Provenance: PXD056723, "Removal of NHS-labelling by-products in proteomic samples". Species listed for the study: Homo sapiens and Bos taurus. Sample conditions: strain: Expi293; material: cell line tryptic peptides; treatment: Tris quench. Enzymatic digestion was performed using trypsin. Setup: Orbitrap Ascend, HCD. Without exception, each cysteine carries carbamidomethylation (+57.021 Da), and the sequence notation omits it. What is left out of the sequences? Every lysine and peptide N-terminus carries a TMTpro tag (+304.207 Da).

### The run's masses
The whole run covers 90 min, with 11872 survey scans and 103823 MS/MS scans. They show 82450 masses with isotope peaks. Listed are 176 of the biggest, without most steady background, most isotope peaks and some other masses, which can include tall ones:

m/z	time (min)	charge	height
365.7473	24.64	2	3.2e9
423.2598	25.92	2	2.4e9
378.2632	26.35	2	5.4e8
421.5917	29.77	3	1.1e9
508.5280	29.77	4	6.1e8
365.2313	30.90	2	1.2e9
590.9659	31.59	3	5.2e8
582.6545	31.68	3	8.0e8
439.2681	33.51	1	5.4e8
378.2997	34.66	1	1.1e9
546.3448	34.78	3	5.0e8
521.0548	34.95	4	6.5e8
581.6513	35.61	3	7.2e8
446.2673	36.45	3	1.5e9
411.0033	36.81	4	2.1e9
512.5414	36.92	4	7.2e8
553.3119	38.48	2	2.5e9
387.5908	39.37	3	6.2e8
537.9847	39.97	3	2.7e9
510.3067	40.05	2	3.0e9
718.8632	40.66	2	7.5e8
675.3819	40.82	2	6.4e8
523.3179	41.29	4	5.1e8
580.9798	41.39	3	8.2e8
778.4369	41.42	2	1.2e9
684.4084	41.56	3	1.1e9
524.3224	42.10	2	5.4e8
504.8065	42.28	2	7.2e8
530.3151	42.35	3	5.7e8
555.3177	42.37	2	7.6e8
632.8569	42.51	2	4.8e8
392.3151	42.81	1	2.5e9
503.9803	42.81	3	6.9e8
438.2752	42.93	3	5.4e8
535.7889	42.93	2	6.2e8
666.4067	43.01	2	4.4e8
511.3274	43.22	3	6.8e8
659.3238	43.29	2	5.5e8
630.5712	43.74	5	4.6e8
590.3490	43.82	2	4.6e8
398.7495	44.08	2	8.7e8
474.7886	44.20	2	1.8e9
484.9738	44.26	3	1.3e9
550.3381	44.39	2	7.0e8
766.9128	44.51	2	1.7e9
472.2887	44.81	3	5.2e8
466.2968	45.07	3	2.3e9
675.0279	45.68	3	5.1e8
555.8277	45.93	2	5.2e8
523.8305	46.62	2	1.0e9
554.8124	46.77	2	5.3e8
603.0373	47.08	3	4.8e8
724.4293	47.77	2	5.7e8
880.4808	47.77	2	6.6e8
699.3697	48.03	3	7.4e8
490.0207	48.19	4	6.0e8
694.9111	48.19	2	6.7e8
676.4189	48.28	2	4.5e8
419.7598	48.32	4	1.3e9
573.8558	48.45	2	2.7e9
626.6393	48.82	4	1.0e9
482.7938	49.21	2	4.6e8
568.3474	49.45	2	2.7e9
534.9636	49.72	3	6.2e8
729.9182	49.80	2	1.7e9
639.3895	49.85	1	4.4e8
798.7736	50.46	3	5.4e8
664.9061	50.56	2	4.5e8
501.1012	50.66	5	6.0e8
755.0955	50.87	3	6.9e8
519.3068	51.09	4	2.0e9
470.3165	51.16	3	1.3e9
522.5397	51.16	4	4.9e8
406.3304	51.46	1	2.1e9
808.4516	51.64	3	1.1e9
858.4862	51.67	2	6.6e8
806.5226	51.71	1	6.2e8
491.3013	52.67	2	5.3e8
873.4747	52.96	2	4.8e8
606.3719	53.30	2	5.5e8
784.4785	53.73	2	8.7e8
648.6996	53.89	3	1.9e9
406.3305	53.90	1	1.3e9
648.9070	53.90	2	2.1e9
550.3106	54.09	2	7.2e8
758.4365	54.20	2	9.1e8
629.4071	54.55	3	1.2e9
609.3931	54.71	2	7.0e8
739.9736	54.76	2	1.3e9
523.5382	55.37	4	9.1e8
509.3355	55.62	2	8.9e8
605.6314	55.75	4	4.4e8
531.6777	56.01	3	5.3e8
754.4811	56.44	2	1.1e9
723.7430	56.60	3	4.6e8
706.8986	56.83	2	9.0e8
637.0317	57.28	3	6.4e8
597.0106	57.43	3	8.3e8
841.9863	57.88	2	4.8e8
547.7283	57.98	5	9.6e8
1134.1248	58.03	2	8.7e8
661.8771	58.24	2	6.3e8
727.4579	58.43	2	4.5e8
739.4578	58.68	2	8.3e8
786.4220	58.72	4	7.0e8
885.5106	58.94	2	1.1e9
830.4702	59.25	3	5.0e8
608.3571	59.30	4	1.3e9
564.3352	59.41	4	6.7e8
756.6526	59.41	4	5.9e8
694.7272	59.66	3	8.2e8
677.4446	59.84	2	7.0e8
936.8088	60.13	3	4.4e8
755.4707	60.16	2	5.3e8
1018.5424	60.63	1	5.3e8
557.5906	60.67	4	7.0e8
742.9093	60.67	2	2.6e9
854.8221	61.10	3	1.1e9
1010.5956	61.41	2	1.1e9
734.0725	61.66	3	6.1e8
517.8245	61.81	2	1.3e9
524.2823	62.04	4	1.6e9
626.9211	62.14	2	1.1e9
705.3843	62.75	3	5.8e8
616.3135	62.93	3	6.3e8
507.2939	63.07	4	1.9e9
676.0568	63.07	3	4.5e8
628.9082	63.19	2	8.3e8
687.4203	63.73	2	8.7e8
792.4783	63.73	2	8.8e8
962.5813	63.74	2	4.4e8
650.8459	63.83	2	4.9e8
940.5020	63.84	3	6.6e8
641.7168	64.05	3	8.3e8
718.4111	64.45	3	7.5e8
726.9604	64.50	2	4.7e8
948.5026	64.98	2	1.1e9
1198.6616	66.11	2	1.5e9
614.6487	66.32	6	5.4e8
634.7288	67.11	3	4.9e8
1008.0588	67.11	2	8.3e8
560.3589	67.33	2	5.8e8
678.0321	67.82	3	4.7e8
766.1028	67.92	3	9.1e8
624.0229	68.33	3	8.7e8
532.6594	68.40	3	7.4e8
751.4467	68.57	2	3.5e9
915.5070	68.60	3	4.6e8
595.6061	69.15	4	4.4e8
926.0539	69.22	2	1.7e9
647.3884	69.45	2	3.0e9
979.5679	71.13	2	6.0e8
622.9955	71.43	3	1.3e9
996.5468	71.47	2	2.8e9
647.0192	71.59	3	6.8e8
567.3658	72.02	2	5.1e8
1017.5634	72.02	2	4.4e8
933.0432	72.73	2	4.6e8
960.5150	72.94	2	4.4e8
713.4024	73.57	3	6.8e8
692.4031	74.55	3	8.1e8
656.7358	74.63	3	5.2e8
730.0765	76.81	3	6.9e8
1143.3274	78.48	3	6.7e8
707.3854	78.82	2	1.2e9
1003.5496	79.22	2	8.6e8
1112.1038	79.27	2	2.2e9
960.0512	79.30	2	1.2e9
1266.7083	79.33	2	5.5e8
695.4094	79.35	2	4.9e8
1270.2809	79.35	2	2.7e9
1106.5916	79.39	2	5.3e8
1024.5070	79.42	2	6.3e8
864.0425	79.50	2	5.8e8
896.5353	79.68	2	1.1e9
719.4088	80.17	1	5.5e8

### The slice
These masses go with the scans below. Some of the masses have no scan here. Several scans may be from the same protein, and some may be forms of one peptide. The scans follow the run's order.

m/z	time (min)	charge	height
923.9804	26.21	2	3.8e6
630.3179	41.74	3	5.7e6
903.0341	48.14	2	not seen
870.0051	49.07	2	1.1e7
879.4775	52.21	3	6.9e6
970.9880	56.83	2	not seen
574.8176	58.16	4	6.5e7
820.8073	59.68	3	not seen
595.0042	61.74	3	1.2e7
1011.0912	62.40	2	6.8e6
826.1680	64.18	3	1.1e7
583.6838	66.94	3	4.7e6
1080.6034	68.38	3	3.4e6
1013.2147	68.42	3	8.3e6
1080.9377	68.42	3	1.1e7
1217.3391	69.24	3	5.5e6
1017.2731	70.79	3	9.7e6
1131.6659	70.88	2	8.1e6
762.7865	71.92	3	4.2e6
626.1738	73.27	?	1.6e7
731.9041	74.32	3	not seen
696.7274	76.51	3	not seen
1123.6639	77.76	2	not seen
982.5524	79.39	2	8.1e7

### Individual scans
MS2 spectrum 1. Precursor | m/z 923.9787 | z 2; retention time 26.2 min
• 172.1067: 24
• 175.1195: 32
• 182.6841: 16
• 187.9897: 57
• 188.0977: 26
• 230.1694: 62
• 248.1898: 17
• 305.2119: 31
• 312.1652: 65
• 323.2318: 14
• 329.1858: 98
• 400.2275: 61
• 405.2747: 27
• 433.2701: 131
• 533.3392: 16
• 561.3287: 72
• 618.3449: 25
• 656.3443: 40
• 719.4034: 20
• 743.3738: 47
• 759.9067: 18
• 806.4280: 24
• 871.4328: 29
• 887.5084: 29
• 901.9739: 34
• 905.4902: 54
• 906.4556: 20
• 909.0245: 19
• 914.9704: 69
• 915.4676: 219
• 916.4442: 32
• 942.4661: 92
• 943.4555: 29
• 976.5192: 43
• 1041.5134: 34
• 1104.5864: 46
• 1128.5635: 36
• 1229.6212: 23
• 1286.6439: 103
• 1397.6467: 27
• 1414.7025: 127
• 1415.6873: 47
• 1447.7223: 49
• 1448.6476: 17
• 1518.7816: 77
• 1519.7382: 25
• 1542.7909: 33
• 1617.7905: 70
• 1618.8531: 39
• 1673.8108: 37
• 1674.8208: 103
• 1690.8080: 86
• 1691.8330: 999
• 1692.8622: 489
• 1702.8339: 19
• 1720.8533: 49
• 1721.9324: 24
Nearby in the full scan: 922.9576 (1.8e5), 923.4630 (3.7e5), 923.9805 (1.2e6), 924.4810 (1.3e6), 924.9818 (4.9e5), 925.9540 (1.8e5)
Proposed peptide: QQGTSVAQSGAQAPGR
Match confidence: 0.99
Protein: DNA-binding protein REPIN1 (REPIN1, Q9BWE0)
Labelled peaks: {"175.12": "y(1)", "305.21": "whole tag", "312.17": "y(3)-NH3", "329.19": "y(3)", "400.23": "y(4)", "405.27": "a(1)", "433.27": "b(1)", "533.34": "a(2)", "561.33": "b(2)", "618.34": "b(3)", "656.34": "y(7)", "719.40": "b(4)", "743.37": "y(8)", "806.43": "b(5)", "871.43": "y(9)", "905.49": "b(6)", "914.97": "precursor-H2O(2+)", "915.47": "precursor-NH3(2+)", "942.47": "y(10)", "976.52": "b(7)", "1104.59": "b(8)", "1128.56": "y(12)", "1229.62": "y(13)", "1286.64": "y(14)", "1397.65": "y(15)-NH3", "1414.70": "y(15)", "1447.72": "b(12)", "1518.78": "b(13)"}

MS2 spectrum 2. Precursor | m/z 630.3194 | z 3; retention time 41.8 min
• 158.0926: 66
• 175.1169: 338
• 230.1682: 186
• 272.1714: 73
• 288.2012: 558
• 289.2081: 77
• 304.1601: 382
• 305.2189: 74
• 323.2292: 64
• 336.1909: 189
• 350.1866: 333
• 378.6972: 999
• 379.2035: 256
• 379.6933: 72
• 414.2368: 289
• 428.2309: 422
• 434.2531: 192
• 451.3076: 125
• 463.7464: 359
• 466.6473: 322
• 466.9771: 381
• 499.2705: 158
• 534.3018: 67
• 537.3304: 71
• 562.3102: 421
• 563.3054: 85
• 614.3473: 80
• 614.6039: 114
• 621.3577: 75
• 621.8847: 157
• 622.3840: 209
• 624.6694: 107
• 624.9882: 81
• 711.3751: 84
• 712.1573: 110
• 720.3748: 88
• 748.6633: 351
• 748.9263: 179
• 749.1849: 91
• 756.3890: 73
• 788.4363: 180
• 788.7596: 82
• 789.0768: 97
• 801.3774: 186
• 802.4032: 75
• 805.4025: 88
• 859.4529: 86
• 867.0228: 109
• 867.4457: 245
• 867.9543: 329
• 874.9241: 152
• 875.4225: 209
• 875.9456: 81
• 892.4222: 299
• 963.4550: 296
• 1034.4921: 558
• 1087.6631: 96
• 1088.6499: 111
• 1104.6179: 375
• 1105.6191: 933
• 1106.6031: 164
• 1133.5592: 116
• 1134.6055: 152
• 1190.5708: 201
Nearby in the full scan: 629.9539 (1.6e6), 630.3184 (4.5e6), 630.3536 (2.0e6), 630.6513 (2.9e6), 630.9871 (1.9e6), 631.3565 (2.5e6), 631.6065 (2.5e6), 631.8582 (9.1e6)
Proposed peptide: EQHGVAASCLEDLR
Match confidence: 0.99
Protein: DNA fragmentation factor subunit alpha (DFFA, O00273)
Labelled peaks: {"158.09": "y(1)-NH3", "175.12": "y(1)", "288.20": "y(2)", "350.19": "b(3)(2+)", "378.70": "b(4)(2+)", "428.23": "b(5)(2+)", "434.25": "b(1)", "463.75": "b(6)(2+)", "499.27": "b(7)(2+)", "562.31": "b(2)", "756.39": "b(4)", "801.38": "b(12)(2+)", "892.42": "y(7)", "963.46": "y(8)", "1034.49": "y(9)", "1133.56": "y(10)", "1190.57": "y(11)"}

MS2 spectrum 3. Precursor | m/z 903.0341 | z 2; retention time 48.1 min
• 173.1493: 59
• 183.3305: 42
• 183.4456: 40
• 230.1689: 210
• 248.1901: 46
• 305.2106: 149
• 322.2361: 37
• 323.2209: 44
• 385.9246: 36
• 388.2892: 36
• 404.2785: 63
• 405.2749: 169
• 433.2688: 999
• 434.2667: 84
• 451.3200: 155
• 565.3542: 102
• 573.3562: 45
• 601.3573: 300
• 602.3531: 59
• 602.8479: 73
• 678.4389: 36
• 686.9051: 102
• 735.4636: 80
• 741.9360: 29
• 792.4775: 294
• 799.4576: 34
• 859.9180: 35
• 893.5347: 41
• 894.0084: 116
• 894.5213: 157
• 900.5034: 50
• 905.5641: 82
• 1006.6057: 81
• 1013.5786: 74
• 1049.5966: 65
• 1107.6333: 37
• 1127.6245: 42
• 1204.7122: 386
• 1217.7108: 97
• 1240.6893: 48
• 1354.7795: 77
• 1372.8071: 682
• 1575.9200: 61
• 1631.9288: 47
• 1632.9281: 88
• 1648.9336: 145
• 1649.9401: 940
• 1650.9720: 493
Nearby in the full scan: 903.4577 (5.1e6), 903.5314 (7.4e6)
Proposed peptide: QPAPTTIGGLNK
Match confidence: 0.99
Protein: Microtubule-associated protein 4 (MAP4, P27816)
Labelled peaks: {"305.21": "whole tag", "405.27": "a(1)", "433.27": "b(1)", "451.32": "y(1)", "565.35": "y(2)", "573.36": "a(3)", "601.36": "b(3)", "602.85": "y(9)(2+)", "678.44": "y(3)", "686.91": "y(11)(2+)", "735.46": "y(4)", "792.48": "y(5)", "799.46": "b(5)", "894.52": "precursor-NH3(2+)", "900.50": "b(6)", "905.56": "y(6)", "1006.61": "y(7)", "1013.58": "b(7)", "1127.62": "b(9)", "1204.71": "y(9)", "1240.69": "b(10)", "1354.78": "y(11)-H2O", "1372.81": "y(11)"}

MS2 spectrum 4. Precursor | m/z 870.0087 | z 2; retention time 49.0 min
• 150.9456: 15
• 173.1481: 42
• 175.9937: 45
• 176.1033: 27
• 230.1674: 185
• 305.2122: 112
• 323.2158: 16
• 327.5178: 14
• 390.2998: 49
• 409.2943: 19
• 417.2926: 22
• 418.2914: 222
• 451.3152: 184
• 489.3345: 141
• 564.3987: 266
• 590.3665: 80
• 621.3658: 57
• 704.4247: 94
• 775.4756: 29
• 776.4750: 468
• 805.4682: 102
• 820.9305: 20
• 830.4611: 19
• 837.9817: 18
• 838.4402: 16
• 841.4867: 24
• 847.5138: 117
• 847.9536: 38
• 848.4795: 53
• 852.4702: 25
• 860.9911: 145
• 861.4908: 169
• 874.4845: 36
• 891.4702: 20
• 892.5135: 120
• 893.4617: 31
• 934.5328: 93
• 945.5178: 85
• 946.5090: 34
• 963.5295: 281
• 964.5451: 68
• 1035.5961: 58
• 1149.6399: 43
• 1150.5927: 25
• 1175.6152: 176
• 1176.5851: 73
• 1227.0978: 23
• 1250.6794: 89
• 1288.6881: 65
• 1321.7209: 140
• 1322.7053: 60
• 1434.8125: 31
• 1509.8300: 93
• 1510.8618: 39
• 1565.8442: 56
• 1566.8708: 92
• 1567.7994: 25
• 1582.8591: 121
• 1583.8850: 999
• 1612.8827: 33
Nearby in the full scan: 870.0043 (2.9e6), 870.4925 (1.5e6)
Proposed peptide: LATNTSAPDLK
Match confidence: 0.99
Protein: Microtubule-associated protein 4 (MAP4, P27816)
Labelled peaks: {"305.21": "whole tag", "390.30": "a(1)", "418.29": "b(1)", "451.32": "y(1)", "489.33": "b(2)", "564.40": "y(2)", "704.42": "b(4)", "776.48": "y(4)", "805.47": "b(5)", "847.51": "y(5)", "860.99": "precursor-H2O(2+)", "861.49": "precursor-NH3(2+)", "874.48": "b(6)-H2O", "892.51": "b(6)", "934.53": "y(6)", "945.52": "b(7)-H2O", "946.51": "b(7)-NH3", "963.53": "b(7)", "1035.60": "y(7)", "1149.64": "y(8)", "1175.62": "b(9)", "1250.68": "y(9)", "1288.69": "b(10)", "1321.72": "y(10)"}

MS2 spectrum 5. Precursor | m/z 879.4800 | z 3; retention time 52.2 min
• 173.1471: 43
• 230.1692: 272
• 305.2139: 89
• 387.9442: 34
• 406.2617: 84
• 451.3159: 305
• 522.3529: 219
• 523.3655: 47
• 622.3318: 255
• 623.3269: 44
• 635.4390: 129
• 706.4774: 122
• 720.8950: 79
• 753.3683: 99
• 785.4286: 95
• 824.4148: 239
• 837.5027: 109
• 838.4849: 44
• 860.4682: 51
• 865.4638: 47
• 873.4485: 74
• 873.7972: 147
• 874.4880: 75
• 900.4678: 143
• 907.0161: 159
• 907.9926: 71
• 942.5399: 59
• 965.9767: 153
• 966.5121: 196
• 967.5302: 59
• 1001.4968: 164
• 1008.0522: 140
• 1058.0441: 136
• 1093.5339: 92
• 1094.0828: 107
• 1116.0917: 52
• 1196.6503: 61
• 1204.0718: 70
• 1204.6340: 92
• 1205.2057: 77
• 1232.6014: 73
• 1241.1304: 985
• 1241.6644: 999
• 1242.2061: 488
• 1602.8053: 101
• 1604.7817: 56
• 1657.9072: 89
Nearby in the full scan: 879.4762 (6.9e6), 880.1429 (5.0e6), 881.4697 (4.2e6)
Proposed peptide: TTDMAPSKETEMALAK
Match confidence: 0.99
Protein: Microtubule-associated protein 4 (MAP4, P27816)
Labelled peaks: {"305.21": "whole tag", "406.26": "b(1)", "451.32": "y(1)", "522.35": "y(2)", "622.33": "b(3)", "635.44": "y(3)", "706.48": "y(4)", "720.90": "b(8)(2+)", "753.37": "b(4)", "785.43": "b(9)(2+)", "824.41": "b(5)", "837.50": "y(5)", "873.80": "precursor-NH3(3+)", "900.47": "b(11)(2+)", "907.02": "y(11)(2+)", "942.54": "y(12)(2+)", "965.98": "b(12)(2+)", "1001.50": "b(13)(2+)", "1008.05": "y(13)(2+)", "1058.04": "b(14)(2+)", "1116.09": "y(15)(2+)", "1196.65": "y(8)"}

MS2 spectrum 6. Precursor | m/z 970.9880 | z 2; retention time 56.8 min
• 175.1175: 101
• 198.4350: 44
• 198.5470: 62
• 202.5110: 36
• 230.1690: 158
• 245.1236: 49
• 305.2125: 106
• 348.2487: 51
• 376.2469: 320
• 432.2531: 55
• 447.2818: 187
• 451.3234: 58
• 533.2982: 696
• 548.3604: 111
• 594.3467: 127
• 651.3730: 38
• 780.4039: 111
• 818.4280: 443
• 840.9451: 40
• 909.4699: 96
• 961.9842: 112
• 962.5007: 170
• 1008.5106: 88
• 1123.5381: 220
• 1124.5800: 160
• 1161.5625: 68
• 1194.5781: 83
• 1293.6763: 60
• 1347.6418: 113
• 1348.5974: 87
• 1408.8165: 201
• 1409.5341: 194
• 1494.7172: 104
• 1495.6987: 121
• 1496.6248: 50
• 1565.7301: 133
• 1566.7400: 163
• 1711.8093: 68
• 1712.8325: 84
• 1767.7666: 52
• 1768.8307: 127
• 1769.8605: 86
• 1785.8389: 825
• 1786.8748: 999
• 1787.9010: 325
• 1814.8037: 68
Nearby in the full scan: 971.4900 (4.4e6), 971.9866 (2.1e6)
Proposed peptide: AAFGEEVDAVDTGISR
Match confidence: 0.99
Protein: DNA fragmentation factor subunit alpha (DFFA, O00273)
Labelled peaks: {"175.12": "y(1)", "245.12": "y(2)-NH3", "305.21": "whole tag", "348.25": "a(1)", "376.25": "b(1)", "432.25": "y(4)", "447.28": "b(2)", "533.30": "y(5)", "594.35": "b(3)", "651.37": "b(4)", "780.40": "b(5)", "818.43": "y(8)", "909.47": "b(6)", "961.98": "precursor-H2O(2+)", "1008.51": "b(7)", "1123.54": "b(8)", "1161.56": "y(11)", "1194.58": "b(9)", "1347.64": "y(13)", "1494.72": "y(14)", "1565.73": "y(15)", "1566.74": "b(13)"}

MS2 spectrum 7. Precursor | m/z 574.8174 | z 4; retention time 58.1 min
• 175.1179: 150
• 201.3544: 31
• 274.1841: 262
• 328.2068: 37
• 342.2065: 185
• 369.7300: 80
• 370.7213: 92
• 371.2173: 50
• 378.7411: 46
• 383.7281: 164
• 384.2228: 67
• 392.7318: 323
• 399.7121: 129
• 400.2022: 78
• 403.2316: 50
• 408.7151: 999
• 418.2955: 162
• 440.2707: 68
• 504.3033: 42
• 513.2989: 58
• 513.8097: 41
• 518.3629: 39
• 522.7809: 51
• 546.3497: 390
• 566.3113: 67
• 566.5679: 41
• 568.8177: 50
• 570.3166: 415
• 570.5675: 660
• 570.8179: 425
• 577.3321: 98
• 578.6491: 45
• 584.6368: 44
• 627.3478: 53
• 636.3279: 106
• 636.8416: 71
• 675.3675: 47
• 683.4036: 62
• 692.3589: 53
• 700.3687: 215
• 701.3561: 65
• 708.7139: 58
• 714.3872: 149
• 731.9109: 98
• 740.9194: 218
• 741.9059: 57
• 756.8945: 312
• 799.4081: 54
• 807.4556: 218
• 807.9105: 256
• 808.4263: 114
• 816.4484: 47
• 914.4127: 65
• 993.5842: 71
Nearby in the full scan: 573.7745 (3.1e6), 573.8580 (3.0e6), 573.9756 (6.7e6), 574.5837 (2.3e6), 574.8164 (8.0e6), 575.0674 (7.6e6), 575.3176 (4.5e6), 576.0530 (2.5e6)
Proposed peptide: LQHTLQQVLDQREEVR
Match confidence: 0.99
Protein: DNA fragmentation factor subunit alpha (DFFA, O00273)
Labelled peaks: {"175.12": "y(1)", "274.18": "y(2)", "342.21": "b(3)(2+)", "383.73": "b(4)-H2O(2+)", "384.22": "b(4)-NH3(2+)", "392.73": "b(4)(2+)", "399.71": "y(6)-H2O(2+)", "400.20": "y(6)-NH3(2+)", "403.23": "y(3)", "408.72": "y(6)(2+)", "418.30": "b(1)", "440.27": "b(5)-H2O(2+)", "504.30": "b(6)-H2O(2+)", "513.30": "b(6)(2+)", "518.36": "a(2)", "522.78": "y(8)(2+)", "546.35": "b(2)", "568.82": "b(7)-NH3(2+)", "570.32": "precursor-H2O(4+)", "570.57": "precursor-NH3(4+)", "570.82": "precursor-NH3(4+) 13C", "577.33": "b(7)(2+)", "636.33": "y(10)(2+)", "683.40": "b(3)", "700.37": "y(11)(2+)", "731.91": "b(10)-H2O(2+)", "740.92": "b(10)(2+)", "756.89": "y(12)(2+)", "799.41": "y(6)-NH3", "816.45": "y(6)", "914.41": "y(7)-NH3"}

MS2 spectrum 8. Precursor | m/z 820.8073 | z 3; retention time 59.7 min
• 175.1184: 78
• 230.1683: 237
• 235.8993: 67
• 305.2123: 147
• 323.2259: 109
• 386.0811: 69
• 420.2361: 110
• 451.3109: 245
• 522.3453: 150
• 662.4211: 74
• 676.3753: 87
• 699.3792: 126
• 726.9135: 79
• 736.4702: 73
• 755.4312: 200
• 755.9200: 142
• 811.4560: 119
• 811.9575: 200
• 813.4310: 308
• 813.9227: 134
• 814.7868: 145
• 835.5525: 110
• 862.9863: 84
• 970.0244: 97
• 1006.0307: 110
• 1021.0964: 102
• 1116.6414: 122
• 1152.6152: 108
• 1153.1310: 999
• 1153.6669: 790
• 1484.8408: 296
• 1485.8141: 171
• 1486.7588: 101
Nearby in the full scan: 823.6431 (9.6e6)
Proposed peptide: DMESPTKLDVTLAK
Match confidence: 0.99
Protein: Microtubule-associated protein 4 (MAP4, P27816)
Labelled peaks: {"305.21": "whole tag", "420.24": "b(1)", "451.31": "y(1)", "522.35": "y(2)", "699.38": "b(7)(2+)", "736.47": "y(4)", "755.92": "b(8)(2+)", "813.43": "b(9)(2+)", "814.79": "precursor-H2O(3+)", "835.55": "y(5)", "862.99": "b(10)(2+)", "970.02": "b(12)(2+)", "1021.10": "y(13)(2+)"}

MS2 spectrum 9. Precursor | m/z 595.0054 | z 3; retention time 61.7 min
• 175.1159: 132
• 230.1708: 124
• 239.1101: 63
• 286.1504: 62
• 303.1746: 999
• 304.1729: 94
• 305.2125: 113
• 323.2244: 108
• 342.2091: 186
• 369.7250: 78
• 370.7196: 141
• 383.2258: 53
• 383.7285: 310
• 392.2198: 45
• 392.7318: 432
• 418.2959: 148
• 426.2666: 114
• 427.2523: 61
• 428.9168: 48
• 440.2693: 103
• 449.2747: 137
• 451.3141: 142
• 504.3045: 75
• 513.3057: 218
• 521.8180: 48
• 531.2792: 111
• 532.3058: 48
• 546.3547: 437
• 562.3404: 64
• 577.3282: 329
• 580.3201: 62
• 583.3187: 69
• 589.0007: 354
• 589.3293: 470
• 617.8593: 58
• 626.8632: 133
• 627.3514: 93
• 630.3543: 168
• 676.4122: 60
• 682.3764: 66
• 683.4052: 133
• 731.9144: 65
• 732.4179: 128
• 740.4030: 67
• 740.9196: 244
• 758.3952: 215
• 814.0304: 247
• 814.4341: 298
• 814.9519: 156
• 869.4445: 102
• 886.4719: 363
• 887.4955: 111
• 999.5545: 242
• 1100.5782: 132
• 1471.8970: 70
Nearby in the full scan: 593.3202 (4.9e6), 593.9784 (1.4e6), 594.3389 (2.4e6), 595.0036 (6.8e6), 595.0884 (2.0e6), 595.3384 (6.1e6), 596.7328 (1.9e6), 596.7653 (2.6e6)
Relative to scan 7, this peptide measures about 513.25 Da lighter. Shared peaks include scan 7's b(2), b(3), b(3)(2+), b(4)(2+), b(6)(2+), b(7)(2+), b(10)(2+) and y(1).
Proposed peptide: LQHTLQQVLDQR
Match confidence: 0.99
Protein: DNA fragmentation factor subunit alpha (DFFA, O00273)
Labelled peaks: {"175.12": "y(1)", "239.11": "int HT", "286.15": "y(2)-NH3", "303.17": "y(2)", "305.21": "whole tag", "342.21": "b(3)(2+)", "383.73": "b(4)-H2O(2+)", "392.73": "b(4)(2+)", "418.30": "b(1)", "440.27": "b(5)-H2O(2+)", "449.27": "b(5)(2+)", "504.30": "b(6)-H2O(2+)", "513.31": "b(6)(2+)", "531.28": "y(4)", "546.35": "b(2)", "577.33": "b(7)(2+)", "589.00": "precursor-H2O(3+)", "589.33": "precursor-NH3(3+)", "617.86": "b(8)-H2O(2+)", "626.86": "b(8)(2+)", "630.35": "y(5)", "683.41": "b(3)", "731.91": "b(10)-H2O(2+)", "732.42": "b(10)-NH3(2+)", "740.40": "y(6)-H2O", "740.92": "b(10)(2+)", "758.40": "y(6)", "869.44": "y(7)-NH3", "886.47": "y(7)", "999.55": "y(8)", "1100.58": "y(9)"}

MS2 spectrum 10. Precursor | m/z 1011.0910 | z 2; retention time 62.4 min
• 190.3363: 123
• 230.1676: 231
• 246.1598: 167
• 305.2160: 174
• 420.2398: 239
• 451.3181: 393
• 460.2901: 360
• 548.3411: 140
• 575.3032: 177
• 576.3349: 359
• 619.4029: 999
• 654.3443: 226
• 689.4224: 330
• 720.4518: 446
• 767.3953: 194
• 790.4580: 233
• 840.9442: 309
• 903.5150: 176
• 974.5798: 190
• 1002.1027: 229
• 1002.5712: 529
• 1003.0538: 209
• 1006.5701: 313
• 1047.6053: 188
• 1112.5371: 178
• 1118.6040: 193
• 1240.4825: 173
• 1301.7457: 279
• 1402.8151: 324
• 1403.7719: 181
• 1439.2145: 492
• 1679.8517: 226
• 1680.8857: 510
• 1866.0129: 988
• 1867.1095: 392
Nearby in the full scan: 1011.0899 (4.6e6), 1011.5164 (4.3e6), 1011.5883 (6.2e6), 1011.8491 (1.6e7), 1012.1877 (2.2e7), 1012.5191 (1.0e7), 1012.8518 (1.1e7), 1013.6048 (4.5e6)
Proposed peptide: DGVLTLANNVTPAK
Match confidence: 0.99
Protein: Microtubule-associated protein 4 (MAP4, P27816)
Labelled peaks: {"420.24": "b(1)", "451.32": "y(1)", "548.34": "a(3)", "576.33": "b(3)", "619.40": "y(3)", "689.42": "b(4)", "720.45": "y(4)", "790.46": "b(5)", "974.58": "b(7)", "1002.10": "precursor-H2O(2+)", "1002.57": "precursor-NH3(2+)", "1047.61": "y(7)", "1301.75": "b(10)"}

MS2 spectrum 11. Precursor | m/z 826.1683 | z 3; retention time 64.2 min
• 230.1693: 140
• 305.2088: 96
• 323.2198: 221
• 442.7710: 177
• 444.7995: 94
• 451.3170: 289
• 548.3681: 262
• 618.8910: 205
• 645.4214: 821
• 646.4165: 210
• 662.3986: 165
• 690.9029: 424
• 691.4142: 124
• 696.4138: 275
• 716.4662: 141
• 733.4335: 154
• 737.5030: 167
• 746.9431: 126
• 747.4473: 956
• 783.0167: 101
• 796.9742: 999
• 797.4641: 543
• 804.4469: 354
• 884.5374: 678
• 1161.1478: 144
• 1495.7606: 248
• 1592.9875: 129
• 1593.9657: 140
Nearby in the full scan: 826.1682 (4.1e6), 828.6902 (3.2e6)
Proposed peptide: KPMSLASGLVPAAPPK
Match confidence: 0.99
Protein: Microtubule-associated protein 4 (MAP4, P27816)
Labelled peaks: {"323.22": "y(3)(2+)", "442.77": "y(6)(2+)", "451.32": "y(1)", "548.37": "y(2)", "618.89": "b(6)(2+)", "645.42": "y(3)", "662.40": "b(7)(2+)", "690.90": "b(8)(2+)", "716.47": "y(4)", "737.50": "b(1)", "747.45": "b(9)(2+)", "796.97": "b(10)(2+)", "884.54": "y(6)", "1592.99": "b(10)"}

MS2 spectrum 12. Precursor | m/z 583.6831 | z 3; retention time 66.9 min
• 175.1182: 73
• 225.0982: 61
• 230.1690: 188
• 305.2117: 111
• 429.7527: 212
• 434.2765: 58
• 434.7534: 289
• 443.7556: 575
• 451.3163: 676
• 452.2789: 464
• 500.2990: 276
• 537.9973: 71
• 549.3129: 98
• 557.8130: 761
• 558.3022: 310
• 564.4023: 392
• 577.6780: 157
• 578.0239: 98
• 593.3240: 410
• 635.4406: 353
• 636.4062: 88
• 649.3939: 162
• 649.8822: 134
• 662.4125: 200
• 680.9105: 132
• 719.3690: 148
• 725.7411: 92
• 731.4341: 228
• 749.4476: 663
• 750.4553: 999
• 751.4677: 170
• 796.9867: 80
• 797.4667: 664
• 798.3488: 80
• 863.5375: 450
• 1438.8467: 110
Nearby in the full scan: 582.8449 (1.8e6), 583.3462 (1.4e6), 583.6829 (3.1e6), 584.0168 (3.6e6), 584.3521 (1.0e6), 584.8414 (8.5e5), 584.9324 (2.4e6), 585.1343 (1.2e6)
Proposed peptide: FPLSHLDALK
Match confidence: 0.99
Protein: Ribosomal oxygenase 2 (RIOX2, Q8IUF8)
Labelled peaks: {"225.10": "int SH", "305.21": "whole tag", "434.75": "b(5)-H2O(2+)", "443.76": "b(5)(2+)", "451.32": "y(1)", "452.28": "b(1)", "500.30": "b(6)(2+)", "557.81": "b(7)(2+)", "564.40": "y(2)", "577.68": "precursor-H2O(3+)", "578.02": "precursor-NH3(3+)", "593.32": "b(8)(2+)", "635.44": "y(3)", "649.39": "y(9)(2+)", "649.88": "b(9)(2+)", "662.41": "b(3)", "731.43": "b(4)-H2O", "749.45": "b(4)", "750.46": "y(4)", "863.54": "y(5)"}

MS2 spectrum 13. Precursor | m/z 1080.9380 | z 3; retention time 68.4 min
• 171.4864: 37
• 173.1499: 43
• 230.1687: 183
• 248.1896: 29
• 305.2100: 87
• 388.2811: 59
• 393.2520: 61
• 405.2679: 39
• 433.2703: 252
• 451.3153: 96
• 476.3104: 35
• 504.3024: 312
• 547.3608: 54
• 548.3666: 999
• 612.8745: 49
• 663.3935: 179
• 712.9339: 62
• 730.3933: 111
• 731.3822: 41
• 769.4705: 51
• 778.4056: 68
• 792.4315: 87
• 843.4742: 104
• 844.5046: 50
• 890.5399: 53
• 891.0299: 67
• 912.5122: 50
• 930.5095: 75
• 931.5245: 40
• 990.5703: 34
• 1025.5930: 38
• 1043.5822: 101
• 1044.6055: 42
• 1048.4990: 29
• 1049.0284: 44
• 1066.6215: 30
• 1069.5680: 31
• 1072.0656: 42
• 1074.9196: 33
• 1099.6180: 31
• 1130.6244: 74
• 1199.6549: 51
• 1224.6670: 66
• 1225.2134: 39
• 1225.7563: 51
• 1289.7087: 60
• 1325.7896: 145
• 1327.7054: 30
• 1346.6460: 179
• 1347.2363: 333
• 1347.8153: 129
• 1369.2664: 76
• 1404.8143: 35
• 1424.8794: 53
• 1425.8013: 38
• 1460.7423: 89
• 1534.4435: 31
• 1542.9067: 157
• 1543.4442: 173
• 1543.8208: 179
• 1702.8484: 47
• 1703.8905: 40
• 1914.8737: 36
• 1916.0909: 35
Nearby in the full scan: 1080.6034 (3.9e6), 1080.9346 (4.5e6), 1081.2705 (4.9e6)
Proposed peptide: QAPELSLSSQDLELVTKEDPK isolated at M+1
Match confidence: 0.90
Protein: DNA fragmentation factor subunit alpha (DFFA, O00273)
Labelled peaks: {"305.21": "whole tag", "405.27": "a(1)", "433.27": "b(1)", "451.32": "y(1)", "476.31": "a(2)", "504.30": "b(2)", "548.37": "y(2)", "612.87": "y(5)(2+)", "663.39": "y(3)", "712.93": "y(7)(2+)", "730.39": "b(4)", "769.47": "y(8)(2+)", "792.43": "y(4)", "843.47": "b(5)", "890.54": "y(10)(2+)", "912.51": "b(6)-H2O", "930.51": "b(6)", "1025.59": "b(7)-H2O", "1043.58": "b(7)", "1074.92": "precursor-NH3(3+)", "1130.62": "b(8)", "1199.65": "b(9)-H2O", "1224.67": "b(17)(2+)", "1325.79": "y(6)", "1327.71": "b(10)-H2O", "1424.88": "y(7)", "1460.74": "b(11)", "1702.85": "b(13)"}

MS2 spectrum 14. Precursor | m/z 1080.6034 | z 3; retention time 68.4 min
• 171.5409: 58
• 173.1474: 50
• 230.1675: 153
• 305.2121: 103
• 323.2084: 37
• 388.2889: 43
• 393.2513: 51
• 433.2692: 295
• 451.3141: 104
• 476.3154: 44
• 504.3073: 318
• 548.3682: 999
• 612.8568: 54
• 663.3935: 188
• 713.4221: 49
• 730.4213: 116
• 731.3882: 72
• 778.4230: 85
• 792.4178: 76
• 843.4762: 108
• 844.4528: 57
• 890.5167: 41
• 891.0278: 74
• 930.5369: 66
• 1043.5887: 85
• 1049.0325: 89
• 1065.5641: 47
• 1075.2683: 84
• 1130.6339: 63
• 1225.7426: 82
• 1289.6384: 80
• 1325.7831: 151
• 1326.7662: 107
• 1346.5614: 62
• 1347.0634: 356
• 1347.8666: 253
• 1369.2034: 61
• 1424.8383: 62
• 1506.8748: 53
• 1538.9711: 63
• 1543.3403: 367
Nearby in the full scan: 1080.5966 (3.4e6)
Proposed peptide: QAPELSLSSQDLELVTKEDPK
Match confidence: 0.99
Protein: DNA fragmentation factor subunit alpha (DFFA, O00273)
Labelled peaks: {"305.21": "whole tag", "433.27": "b(1)", "451.31": "y(1)", "476.32": "a(2)", "504.31": "b(2)", "548.37": "y(2)", "663.39": "y(3)", "778.42": "int TKED", "843.48": "b(5)", "890.52": "y(10)(2+)", "930.54": "b(6)", "1043.59": "b(7)", "1130.63": "b(8)", "1325.78": "y(6)", "1424.84": "y(7)"}

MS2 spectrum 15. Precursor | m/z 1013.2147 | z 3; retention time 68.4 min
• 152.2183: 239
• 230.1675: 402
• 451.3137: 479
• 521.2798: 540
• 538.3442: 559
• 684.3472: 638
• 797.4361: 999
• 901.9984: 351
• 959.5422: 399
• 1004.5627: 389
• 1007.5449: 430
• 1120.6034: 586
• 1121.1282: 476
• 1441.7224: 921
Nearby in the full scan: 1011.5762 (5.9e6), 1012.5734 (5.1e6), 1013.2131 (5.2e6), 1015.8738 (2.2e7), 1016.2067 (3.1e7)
Proposed peptide: TDYIPLLDVDEKTGNSESK isolated at M+1
Match confidence: 0.90
Protein: Microtubule-associated protein 4 (MAP4, P27816)
Labelled peaks: {"451.31": "y(1)", "521.28": "b(2)", "538.34": "y(2)", "684.35": "b(3)", "797.44": "b(4)", "1007.54": "b(6)", "1120.60": "y(15)(2+)"}

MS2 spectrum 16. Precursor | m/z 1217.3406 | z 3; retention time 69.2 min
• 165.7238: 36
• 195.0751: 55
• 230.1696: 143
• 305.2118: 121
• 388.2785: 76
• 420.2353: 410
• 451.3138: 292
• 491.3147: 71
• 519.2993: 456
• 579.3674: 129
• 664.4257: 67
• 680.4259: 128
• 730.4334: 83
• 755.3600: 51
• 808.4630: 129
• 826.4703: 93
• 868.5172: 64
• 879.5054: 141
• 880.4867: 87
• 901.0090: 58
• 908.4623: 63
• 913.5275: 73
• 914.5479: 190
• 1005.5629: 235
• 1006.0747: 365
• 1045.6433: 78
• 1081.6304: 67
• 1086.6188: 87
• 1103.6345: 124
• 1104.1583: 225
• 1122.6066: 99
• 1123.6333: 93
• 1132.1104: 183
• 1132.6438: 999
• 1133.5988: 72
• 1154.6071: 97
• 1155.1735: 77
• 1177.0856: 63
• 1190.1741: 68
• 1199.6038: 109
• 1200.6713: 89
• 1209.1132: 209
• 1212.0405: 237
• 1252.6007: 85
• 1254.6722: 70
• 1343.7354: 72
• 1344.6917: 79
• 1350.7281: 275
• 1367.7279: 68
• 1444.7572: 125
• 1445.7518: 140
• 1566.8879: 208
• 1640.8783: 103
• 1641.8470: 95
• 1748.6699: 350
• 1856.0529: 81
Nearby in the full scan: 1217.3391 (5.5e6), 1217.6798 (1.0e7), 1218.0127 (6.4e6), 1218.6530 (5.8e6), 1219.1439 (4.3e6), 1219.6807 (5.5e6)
Proposed peptide: DVPPLSETEATPVPIKDMEIAQTQK
Match confidence: 0.90
Protein: Microtubule-associated protein 4 (MAP4, P27816)
Labelled peaks: {"305.21": "whole tag", "420.24": "b(1)", "451.31": "y(1)", "491.31": "a(2)", "519.30": "b(2)", "579.37": "y(2)", "680.43": "y(3)", "879.51": "y(5)", "913.53": "b(6)", "1005.56": "y(12)(2+)", "1103.63": "y(14)(2+)", "1254.67": "b(9)-H2O", "1367.73": "y(9)", "1444.76": "b(11)", "1445.75": "b(11) 13C", "1640.88": "b(13)"}

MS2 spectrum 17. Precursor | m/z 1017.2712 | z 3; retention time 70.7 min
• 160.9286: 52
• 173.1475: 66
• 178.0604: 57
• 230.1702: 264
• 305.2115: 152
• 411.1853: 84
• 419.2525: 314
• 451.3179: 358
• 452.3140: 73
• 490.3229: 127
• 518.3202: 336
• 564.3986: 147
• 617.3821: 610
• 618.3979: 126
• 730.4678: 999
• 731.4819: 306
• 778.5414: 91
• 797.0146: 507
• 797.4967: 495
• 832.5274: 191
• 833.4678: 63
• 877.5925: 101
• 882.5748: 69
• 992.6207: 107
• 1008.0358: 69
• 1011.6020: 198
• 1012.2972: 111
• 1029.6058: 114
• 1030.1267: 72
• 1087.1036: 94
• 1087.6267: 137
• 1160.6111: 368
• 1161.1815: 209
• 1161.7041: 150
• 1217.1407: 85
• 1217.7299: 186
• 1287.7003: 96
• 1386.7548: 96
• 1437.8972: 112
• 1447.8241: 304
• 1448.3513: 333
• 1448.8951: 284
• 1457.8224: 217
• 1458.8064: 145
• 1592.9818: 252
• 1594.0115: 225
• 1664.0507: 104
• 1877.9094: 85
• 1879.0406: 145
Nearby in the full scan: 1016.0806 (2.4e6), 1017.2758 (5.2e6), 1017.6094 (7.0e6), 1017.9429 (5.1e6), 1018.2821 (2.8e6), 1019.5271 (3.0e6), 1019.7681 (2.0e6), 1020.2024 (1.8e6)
Proposed peptide: NVVLPTETEVAPAKDVTLLK
Match confidence: 0.99
Protein: Microtubule-associated protein 4 (MAP4, P27816)
Labelled peaks: {"305.21": "whole tag", "419.25": "b(1)", "451.32": "y(1)", "490.32": "a(2)", "518.32": "b(2)", "564.40": "y(2)", "617.38": "b(3)", "730.47": "b(4)", "778.54": "y(4)", "797.01": "y(9)(2+)", "832.53": "y(10)(2+)", "877.59": "y(5)", "992.62": "y(6)", "1011.60": "precursor-NH3(3+)", "1029.61": "b(14)(2+)", "1087.10": "b(15)(2+)", "1287.70": "b(9)", "1386.75": "b(10)", "1457.82": "b(11)", "1592.98": "y(9)", "1664.05": "y(10)"}

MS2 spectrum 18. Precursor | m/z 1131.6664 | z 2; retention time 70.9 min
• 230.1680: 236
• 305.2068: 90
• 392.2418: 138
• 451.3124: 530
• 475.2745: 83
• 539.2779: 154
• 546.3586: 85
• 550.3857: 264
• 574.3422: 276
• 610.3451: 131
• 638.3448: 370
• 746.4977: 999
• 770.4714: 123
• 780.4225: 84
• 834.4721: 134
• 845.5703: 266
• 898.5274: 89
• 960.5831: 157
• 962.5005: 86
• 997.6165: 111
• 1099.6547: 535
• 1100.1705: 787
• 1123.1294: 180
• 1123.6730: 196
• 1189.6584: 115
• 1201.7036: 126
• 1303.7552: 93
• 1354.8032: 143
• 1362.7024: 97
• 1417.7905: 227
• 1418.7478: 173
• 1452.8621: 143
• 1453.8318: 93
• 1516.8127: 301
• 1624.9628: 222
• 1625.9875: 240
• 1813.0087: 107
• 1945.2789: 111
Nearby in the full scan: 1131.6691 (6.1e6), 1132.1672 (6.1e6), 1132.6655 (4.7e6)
Proposed peptide: SM(ox)VPVQVQLDVPVVK
Match confidence: 0.99
Protein: Regulator of chromosome condensation (RCC1, P18754)
Labelled peaks: {"392.24": "b(1)", "451.31": "y(1)", "539.28": "b(2)", "550.39": "y(2)", "610.35": "a(3)", "638.34": "b(3)", "746.50": "y(4)", "770.47": "b(5)-CH4SO", "834.47": "b(5)", "845.57": "y(5)", "898.53": "b(6)-CH4SO", "960.58": "y(6)", "1123.13": "precursor-NH3(2+)", "1189.66": "b(8)", "1417.79": "b(10)", "1516.81": "b(11)", "1624.96": "y(12)"}

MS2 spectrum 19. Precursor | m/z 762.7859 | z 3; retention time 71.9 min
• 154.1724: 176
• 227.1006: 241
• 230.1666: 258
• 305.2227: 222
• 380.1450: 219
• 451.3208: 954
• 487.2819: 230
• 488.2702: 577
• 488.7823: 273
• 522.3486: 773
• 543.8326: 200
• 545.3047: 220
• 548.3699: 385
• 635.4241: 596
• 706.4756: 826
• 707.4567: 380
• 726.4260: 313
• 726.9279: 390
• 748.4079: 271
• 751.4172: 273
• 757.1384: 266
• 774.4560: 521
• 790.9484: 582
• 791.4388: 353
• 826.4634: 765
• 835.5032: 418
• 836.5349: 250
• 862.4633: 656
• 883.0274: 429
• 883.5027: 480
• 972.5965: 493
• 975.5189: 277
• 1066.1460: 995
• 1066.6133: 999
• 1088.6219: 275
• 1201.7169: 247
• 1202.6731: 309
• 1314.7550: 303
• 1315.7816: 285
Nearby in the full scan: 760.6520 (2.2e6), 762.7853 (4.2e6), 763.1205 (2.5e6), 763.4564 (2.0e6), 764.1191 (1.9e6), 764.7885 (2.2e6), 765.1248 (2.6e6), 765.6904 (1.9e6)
Proposed peptide: AVSEGNLLLLHEALAK
Match confidence: 0.99
Protein: PCI domain-containing protein 2 (PCID2, Q5JVF3)
Labelled peaks: {"451.32": "y(1)", "522.35": "y(2)", "706.48": "y(4)", "726.43": "b(11)(2+)", "726.93": "b(11)(2+) 13C", "748.41": "b(5)", "790.95": "b(12)(2+)", "826.46": "b(13)(2+)", "862.46": "b(6)", "883.03": "b(14)(2+)", "972.60": "y(6)", "1088.62": "b(8)", "1201.72": "b(9)"}

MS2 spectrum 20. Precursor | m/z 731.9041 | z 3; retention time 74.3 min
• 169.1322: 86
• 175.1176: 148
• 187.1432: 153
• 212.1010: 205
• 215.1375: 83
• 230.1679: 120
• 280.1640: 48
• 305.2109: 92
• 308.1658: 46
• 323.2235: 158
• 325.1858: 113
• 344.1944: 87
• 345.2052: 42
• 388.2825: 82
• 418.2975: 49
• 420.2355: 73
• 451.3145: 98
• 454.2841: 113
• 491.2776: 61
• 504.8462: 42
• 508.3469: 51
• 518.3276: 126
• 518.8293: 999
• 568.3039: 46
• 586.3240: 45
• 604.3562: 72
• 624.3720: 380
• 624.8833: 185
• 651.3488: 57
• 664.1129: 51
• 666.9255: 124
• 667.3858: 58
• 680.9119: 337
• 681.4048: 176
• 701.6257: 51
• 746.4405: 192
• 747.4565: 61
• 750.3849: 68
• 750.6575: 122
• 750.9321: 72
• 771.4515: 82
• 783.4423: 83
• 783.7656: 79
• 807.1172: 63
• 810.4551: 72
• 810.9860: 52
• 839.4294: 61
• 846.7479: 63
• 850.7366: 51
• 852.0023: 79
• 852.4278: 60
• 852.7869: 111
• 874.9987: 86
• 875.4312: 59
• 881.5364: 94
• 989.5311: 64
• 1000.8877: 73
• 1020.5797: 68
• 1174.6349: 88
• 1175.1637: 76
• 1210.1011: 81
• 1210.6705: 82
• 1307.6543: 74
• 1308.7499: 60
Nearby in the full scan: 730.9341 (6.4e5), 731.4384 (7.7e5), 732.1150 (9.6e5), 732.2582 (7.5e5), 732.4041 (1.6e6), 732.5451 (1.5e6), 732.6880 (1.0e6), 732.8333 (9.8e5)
Proposed peptide: not identified

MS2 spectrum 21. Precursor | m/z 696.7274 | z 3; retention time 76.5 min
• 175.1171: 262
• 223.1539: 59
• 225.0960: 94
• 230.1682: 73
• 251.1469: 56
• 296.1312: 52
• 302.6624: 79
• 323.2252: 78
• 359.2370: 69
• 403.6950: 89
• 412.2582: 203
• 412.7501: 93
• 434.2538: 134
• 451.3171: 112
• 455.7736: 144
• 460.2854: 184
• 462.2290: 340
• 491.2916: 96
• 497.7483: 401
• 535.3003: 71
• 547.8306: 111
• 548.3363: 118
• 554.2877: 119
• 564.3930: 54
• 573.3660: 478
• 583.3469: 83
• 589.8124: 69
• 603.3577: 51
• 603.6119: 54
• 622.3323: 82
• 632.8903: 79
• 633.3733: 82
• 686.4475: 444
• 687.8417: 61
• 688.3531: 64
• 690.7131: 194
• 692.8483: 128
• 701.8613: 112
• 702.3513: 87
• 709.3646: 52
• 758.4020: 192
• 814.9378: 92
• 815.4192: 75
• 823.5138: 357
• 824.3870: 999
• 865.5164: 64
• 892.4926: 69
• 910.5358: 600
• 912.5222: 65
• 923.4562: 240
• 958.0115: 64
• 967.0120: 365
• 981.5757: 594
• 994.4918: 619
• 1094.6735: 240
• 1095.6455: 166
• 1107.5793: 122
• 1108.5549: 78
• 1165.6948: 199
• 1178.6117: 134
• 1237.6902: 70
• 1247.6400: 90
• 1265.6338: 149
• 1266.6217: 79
Proposed peptide: ETSSDVALASHILTALR
Match confidence: 0.90
Protein: DNA fragmentation factor subunit alpha (DFFA, O00273)
Labelled peaks: {"175.12": "y(1)", "223.15": "int HI-CO", "225.10": "int SH", "251.15": "int HI", "296.13": "int ASH", "359.24": "y(3)", "412.26": "y(7)(2+)", "434.25": "b(1)", "455.77": "y(8)(2+)", "460.29": "y(4)", "491.29": "y(9)(2+)", "535.30": "b(2)", "547.83": "y(10)(2+)", "548.34": "y(10)(2+) 13C", "573.37": "y(5)", "583.35": "y(11)(2+)", "622.33": "b(3)", "632.89": "y(12)(2+)", "686.45": "y(6)", "690.71": "precursor-H2O(3+)", "692.85": "b(11)-H2O(2+)", "701.86": "b(11)(2+)", "709.36": "b(4)", "758.40": "b(12)(2+)", "814.94": "b(13)(2+)", "823.51": "y(7)", "824.39": "b(5)", "910.54": "y(8)", "923.46": "b(6)", "981.58": "y(9)", "994.49": "b(7)", "1094.67": "y(10)", "1107.58": "b(8)", "1165.69": "y(11)", "1178.61": "b(9)", "1247.64": "b(10)-H2O", "1265.63": "b(10)"}

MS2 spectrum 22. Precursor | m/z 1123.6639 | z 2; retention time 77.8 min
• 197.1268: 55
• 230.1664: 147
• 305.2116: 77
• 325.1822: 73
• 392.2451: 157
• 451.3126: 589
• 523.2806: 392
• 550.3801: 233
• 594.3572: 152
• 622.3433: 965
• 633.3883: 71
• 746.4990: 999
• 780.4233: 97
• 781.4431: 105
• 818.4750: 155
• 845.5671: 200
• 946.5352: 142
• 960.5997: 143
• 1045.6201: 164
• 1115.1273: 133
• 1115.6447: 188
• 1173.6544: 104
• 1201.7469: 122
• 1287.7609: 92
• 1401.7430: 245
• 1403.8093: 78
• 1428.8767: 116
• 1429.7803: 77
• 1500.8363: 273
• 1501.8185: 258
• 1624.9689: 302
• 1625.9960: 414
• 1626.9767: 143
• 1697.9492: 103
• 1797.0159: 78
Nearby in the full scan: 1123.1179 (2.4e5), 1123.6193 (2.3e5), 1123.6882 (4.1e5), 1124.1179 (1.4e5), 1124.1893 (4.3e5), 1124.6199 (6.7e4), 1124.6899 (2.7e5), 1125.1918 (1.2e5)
Relative to scan 18, the neutral mass is about 16.01 Da lighter. The peaks in common include that scan's b(1), y(1), y(2), y(4), y(5), y(6) and y(12). Moved by the same mass: scan 18's b(2) to 523.28, b(3) to 622.34, b(5) to 818.48, b(8) to 1173.65, b(11) to 1500.84.
Proposed peptide: SMVPVQVQLDVPVVK
Match confidence: 0.99
Protein: Regulator of chromosome condensation (RCC1, P18754)
Labelled peaks: {"197.13": "int VP", "305.21": "whole tag", "325.18": "int PVQ", "392.25": "b(1)", "451.31": "y(1)", "523.28": "b(2)", "550.38": "y(2)", "594.36": "a(3)", "622.34": "b(3)", "746.50": "y(4)", "818.48": "b(5)", "845.57": "y(5)", "946.54": "b(6)", "960.60": "y(6)", "1045.62": "b(7)", "1173.65": "b(8)", "1201.75": "y(8)", "1401.74": "b(10)", "1428.88": "y(10)", "1500.84": "b(11)", "1624.97": "y(12)"}

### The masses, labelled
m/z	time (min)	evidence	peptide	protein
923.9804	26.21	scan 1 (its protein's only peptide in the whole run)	QQGTSVAQSGAQAPGR	REPIN1 (rests on one peptide)
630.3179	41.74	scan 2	EQHGVAASCLEDLR	DFFA
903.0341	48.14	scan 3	QPAPTTIGGLNK	MAP4
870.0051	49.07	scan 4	LATNTSAPDLK	MAP4
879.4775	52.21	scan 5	TTDMAPSKETEMALAK	MAP4
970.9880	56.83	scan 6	AAFGEEVDAVDTGISR	DFFA
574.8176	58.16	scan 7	LQHTLQQVLDQREEVR	DFFA
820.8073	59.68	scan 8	DMESPTKLDVTLAK	MAP4
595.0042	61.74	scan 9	LQHTLQQVLDQR	DFFA
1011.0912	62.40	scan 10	DGVLTLANNVTPAK	MAP4
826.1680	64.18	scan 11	KPMSLASGLVPAAPPK	MAP4
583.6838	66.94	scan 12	FPLSHLDALK	RIOX2
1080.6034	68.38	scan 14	QAPELSLSSQDLELVTKEDPK	DFFA
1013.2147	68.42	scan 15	TDYIPLLDVDEKTGNSESK isolated at M+1	MAP4
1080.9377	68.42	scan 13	QAPELSLSSQDLELVTKEDPK isolated at M+1	DFFA
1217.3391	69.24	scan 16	DVPPLSETEATPVPIKDMEIAQTQK	MAP4
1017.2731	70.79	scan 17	NVVLPTETEVAPAKDVTLLK	MAP4
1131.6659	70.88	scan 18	SM(ox)VPVQVQLDVPVVK	RCC1
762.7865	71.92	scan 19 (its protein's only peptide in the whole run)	AVSEGNLLLLHEALAK	PCID2 (rests on one peptide)
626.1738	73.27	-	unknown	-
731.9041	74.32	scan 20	unknown	-
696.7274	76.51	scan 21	ETSSDVALASHILTALR	DFFA
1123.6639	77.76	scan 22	SMVPVQVQLDVPVVK	RCC1
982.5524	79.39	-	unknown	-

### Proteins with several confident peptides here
- Scans 2, 6, 7, 9, 13, 14 and 21: 6 peptides of DNA fragmentation factor subunit alpha (DFFA, O00273). These scans cover residues 30-43, 171-186, 214-246 and 249-269 of its 331 residues.
- Scans 3, 4, 5, 8, 10, 11, 15, 16 and 17: 9 peptides of Microtubule-associated protein 4 (MAP4, P27816). These scans cover residues 45-63, 247-262, 277-290, 333-352, 561-599, 727-754 and 923-933 of its 1152 residues.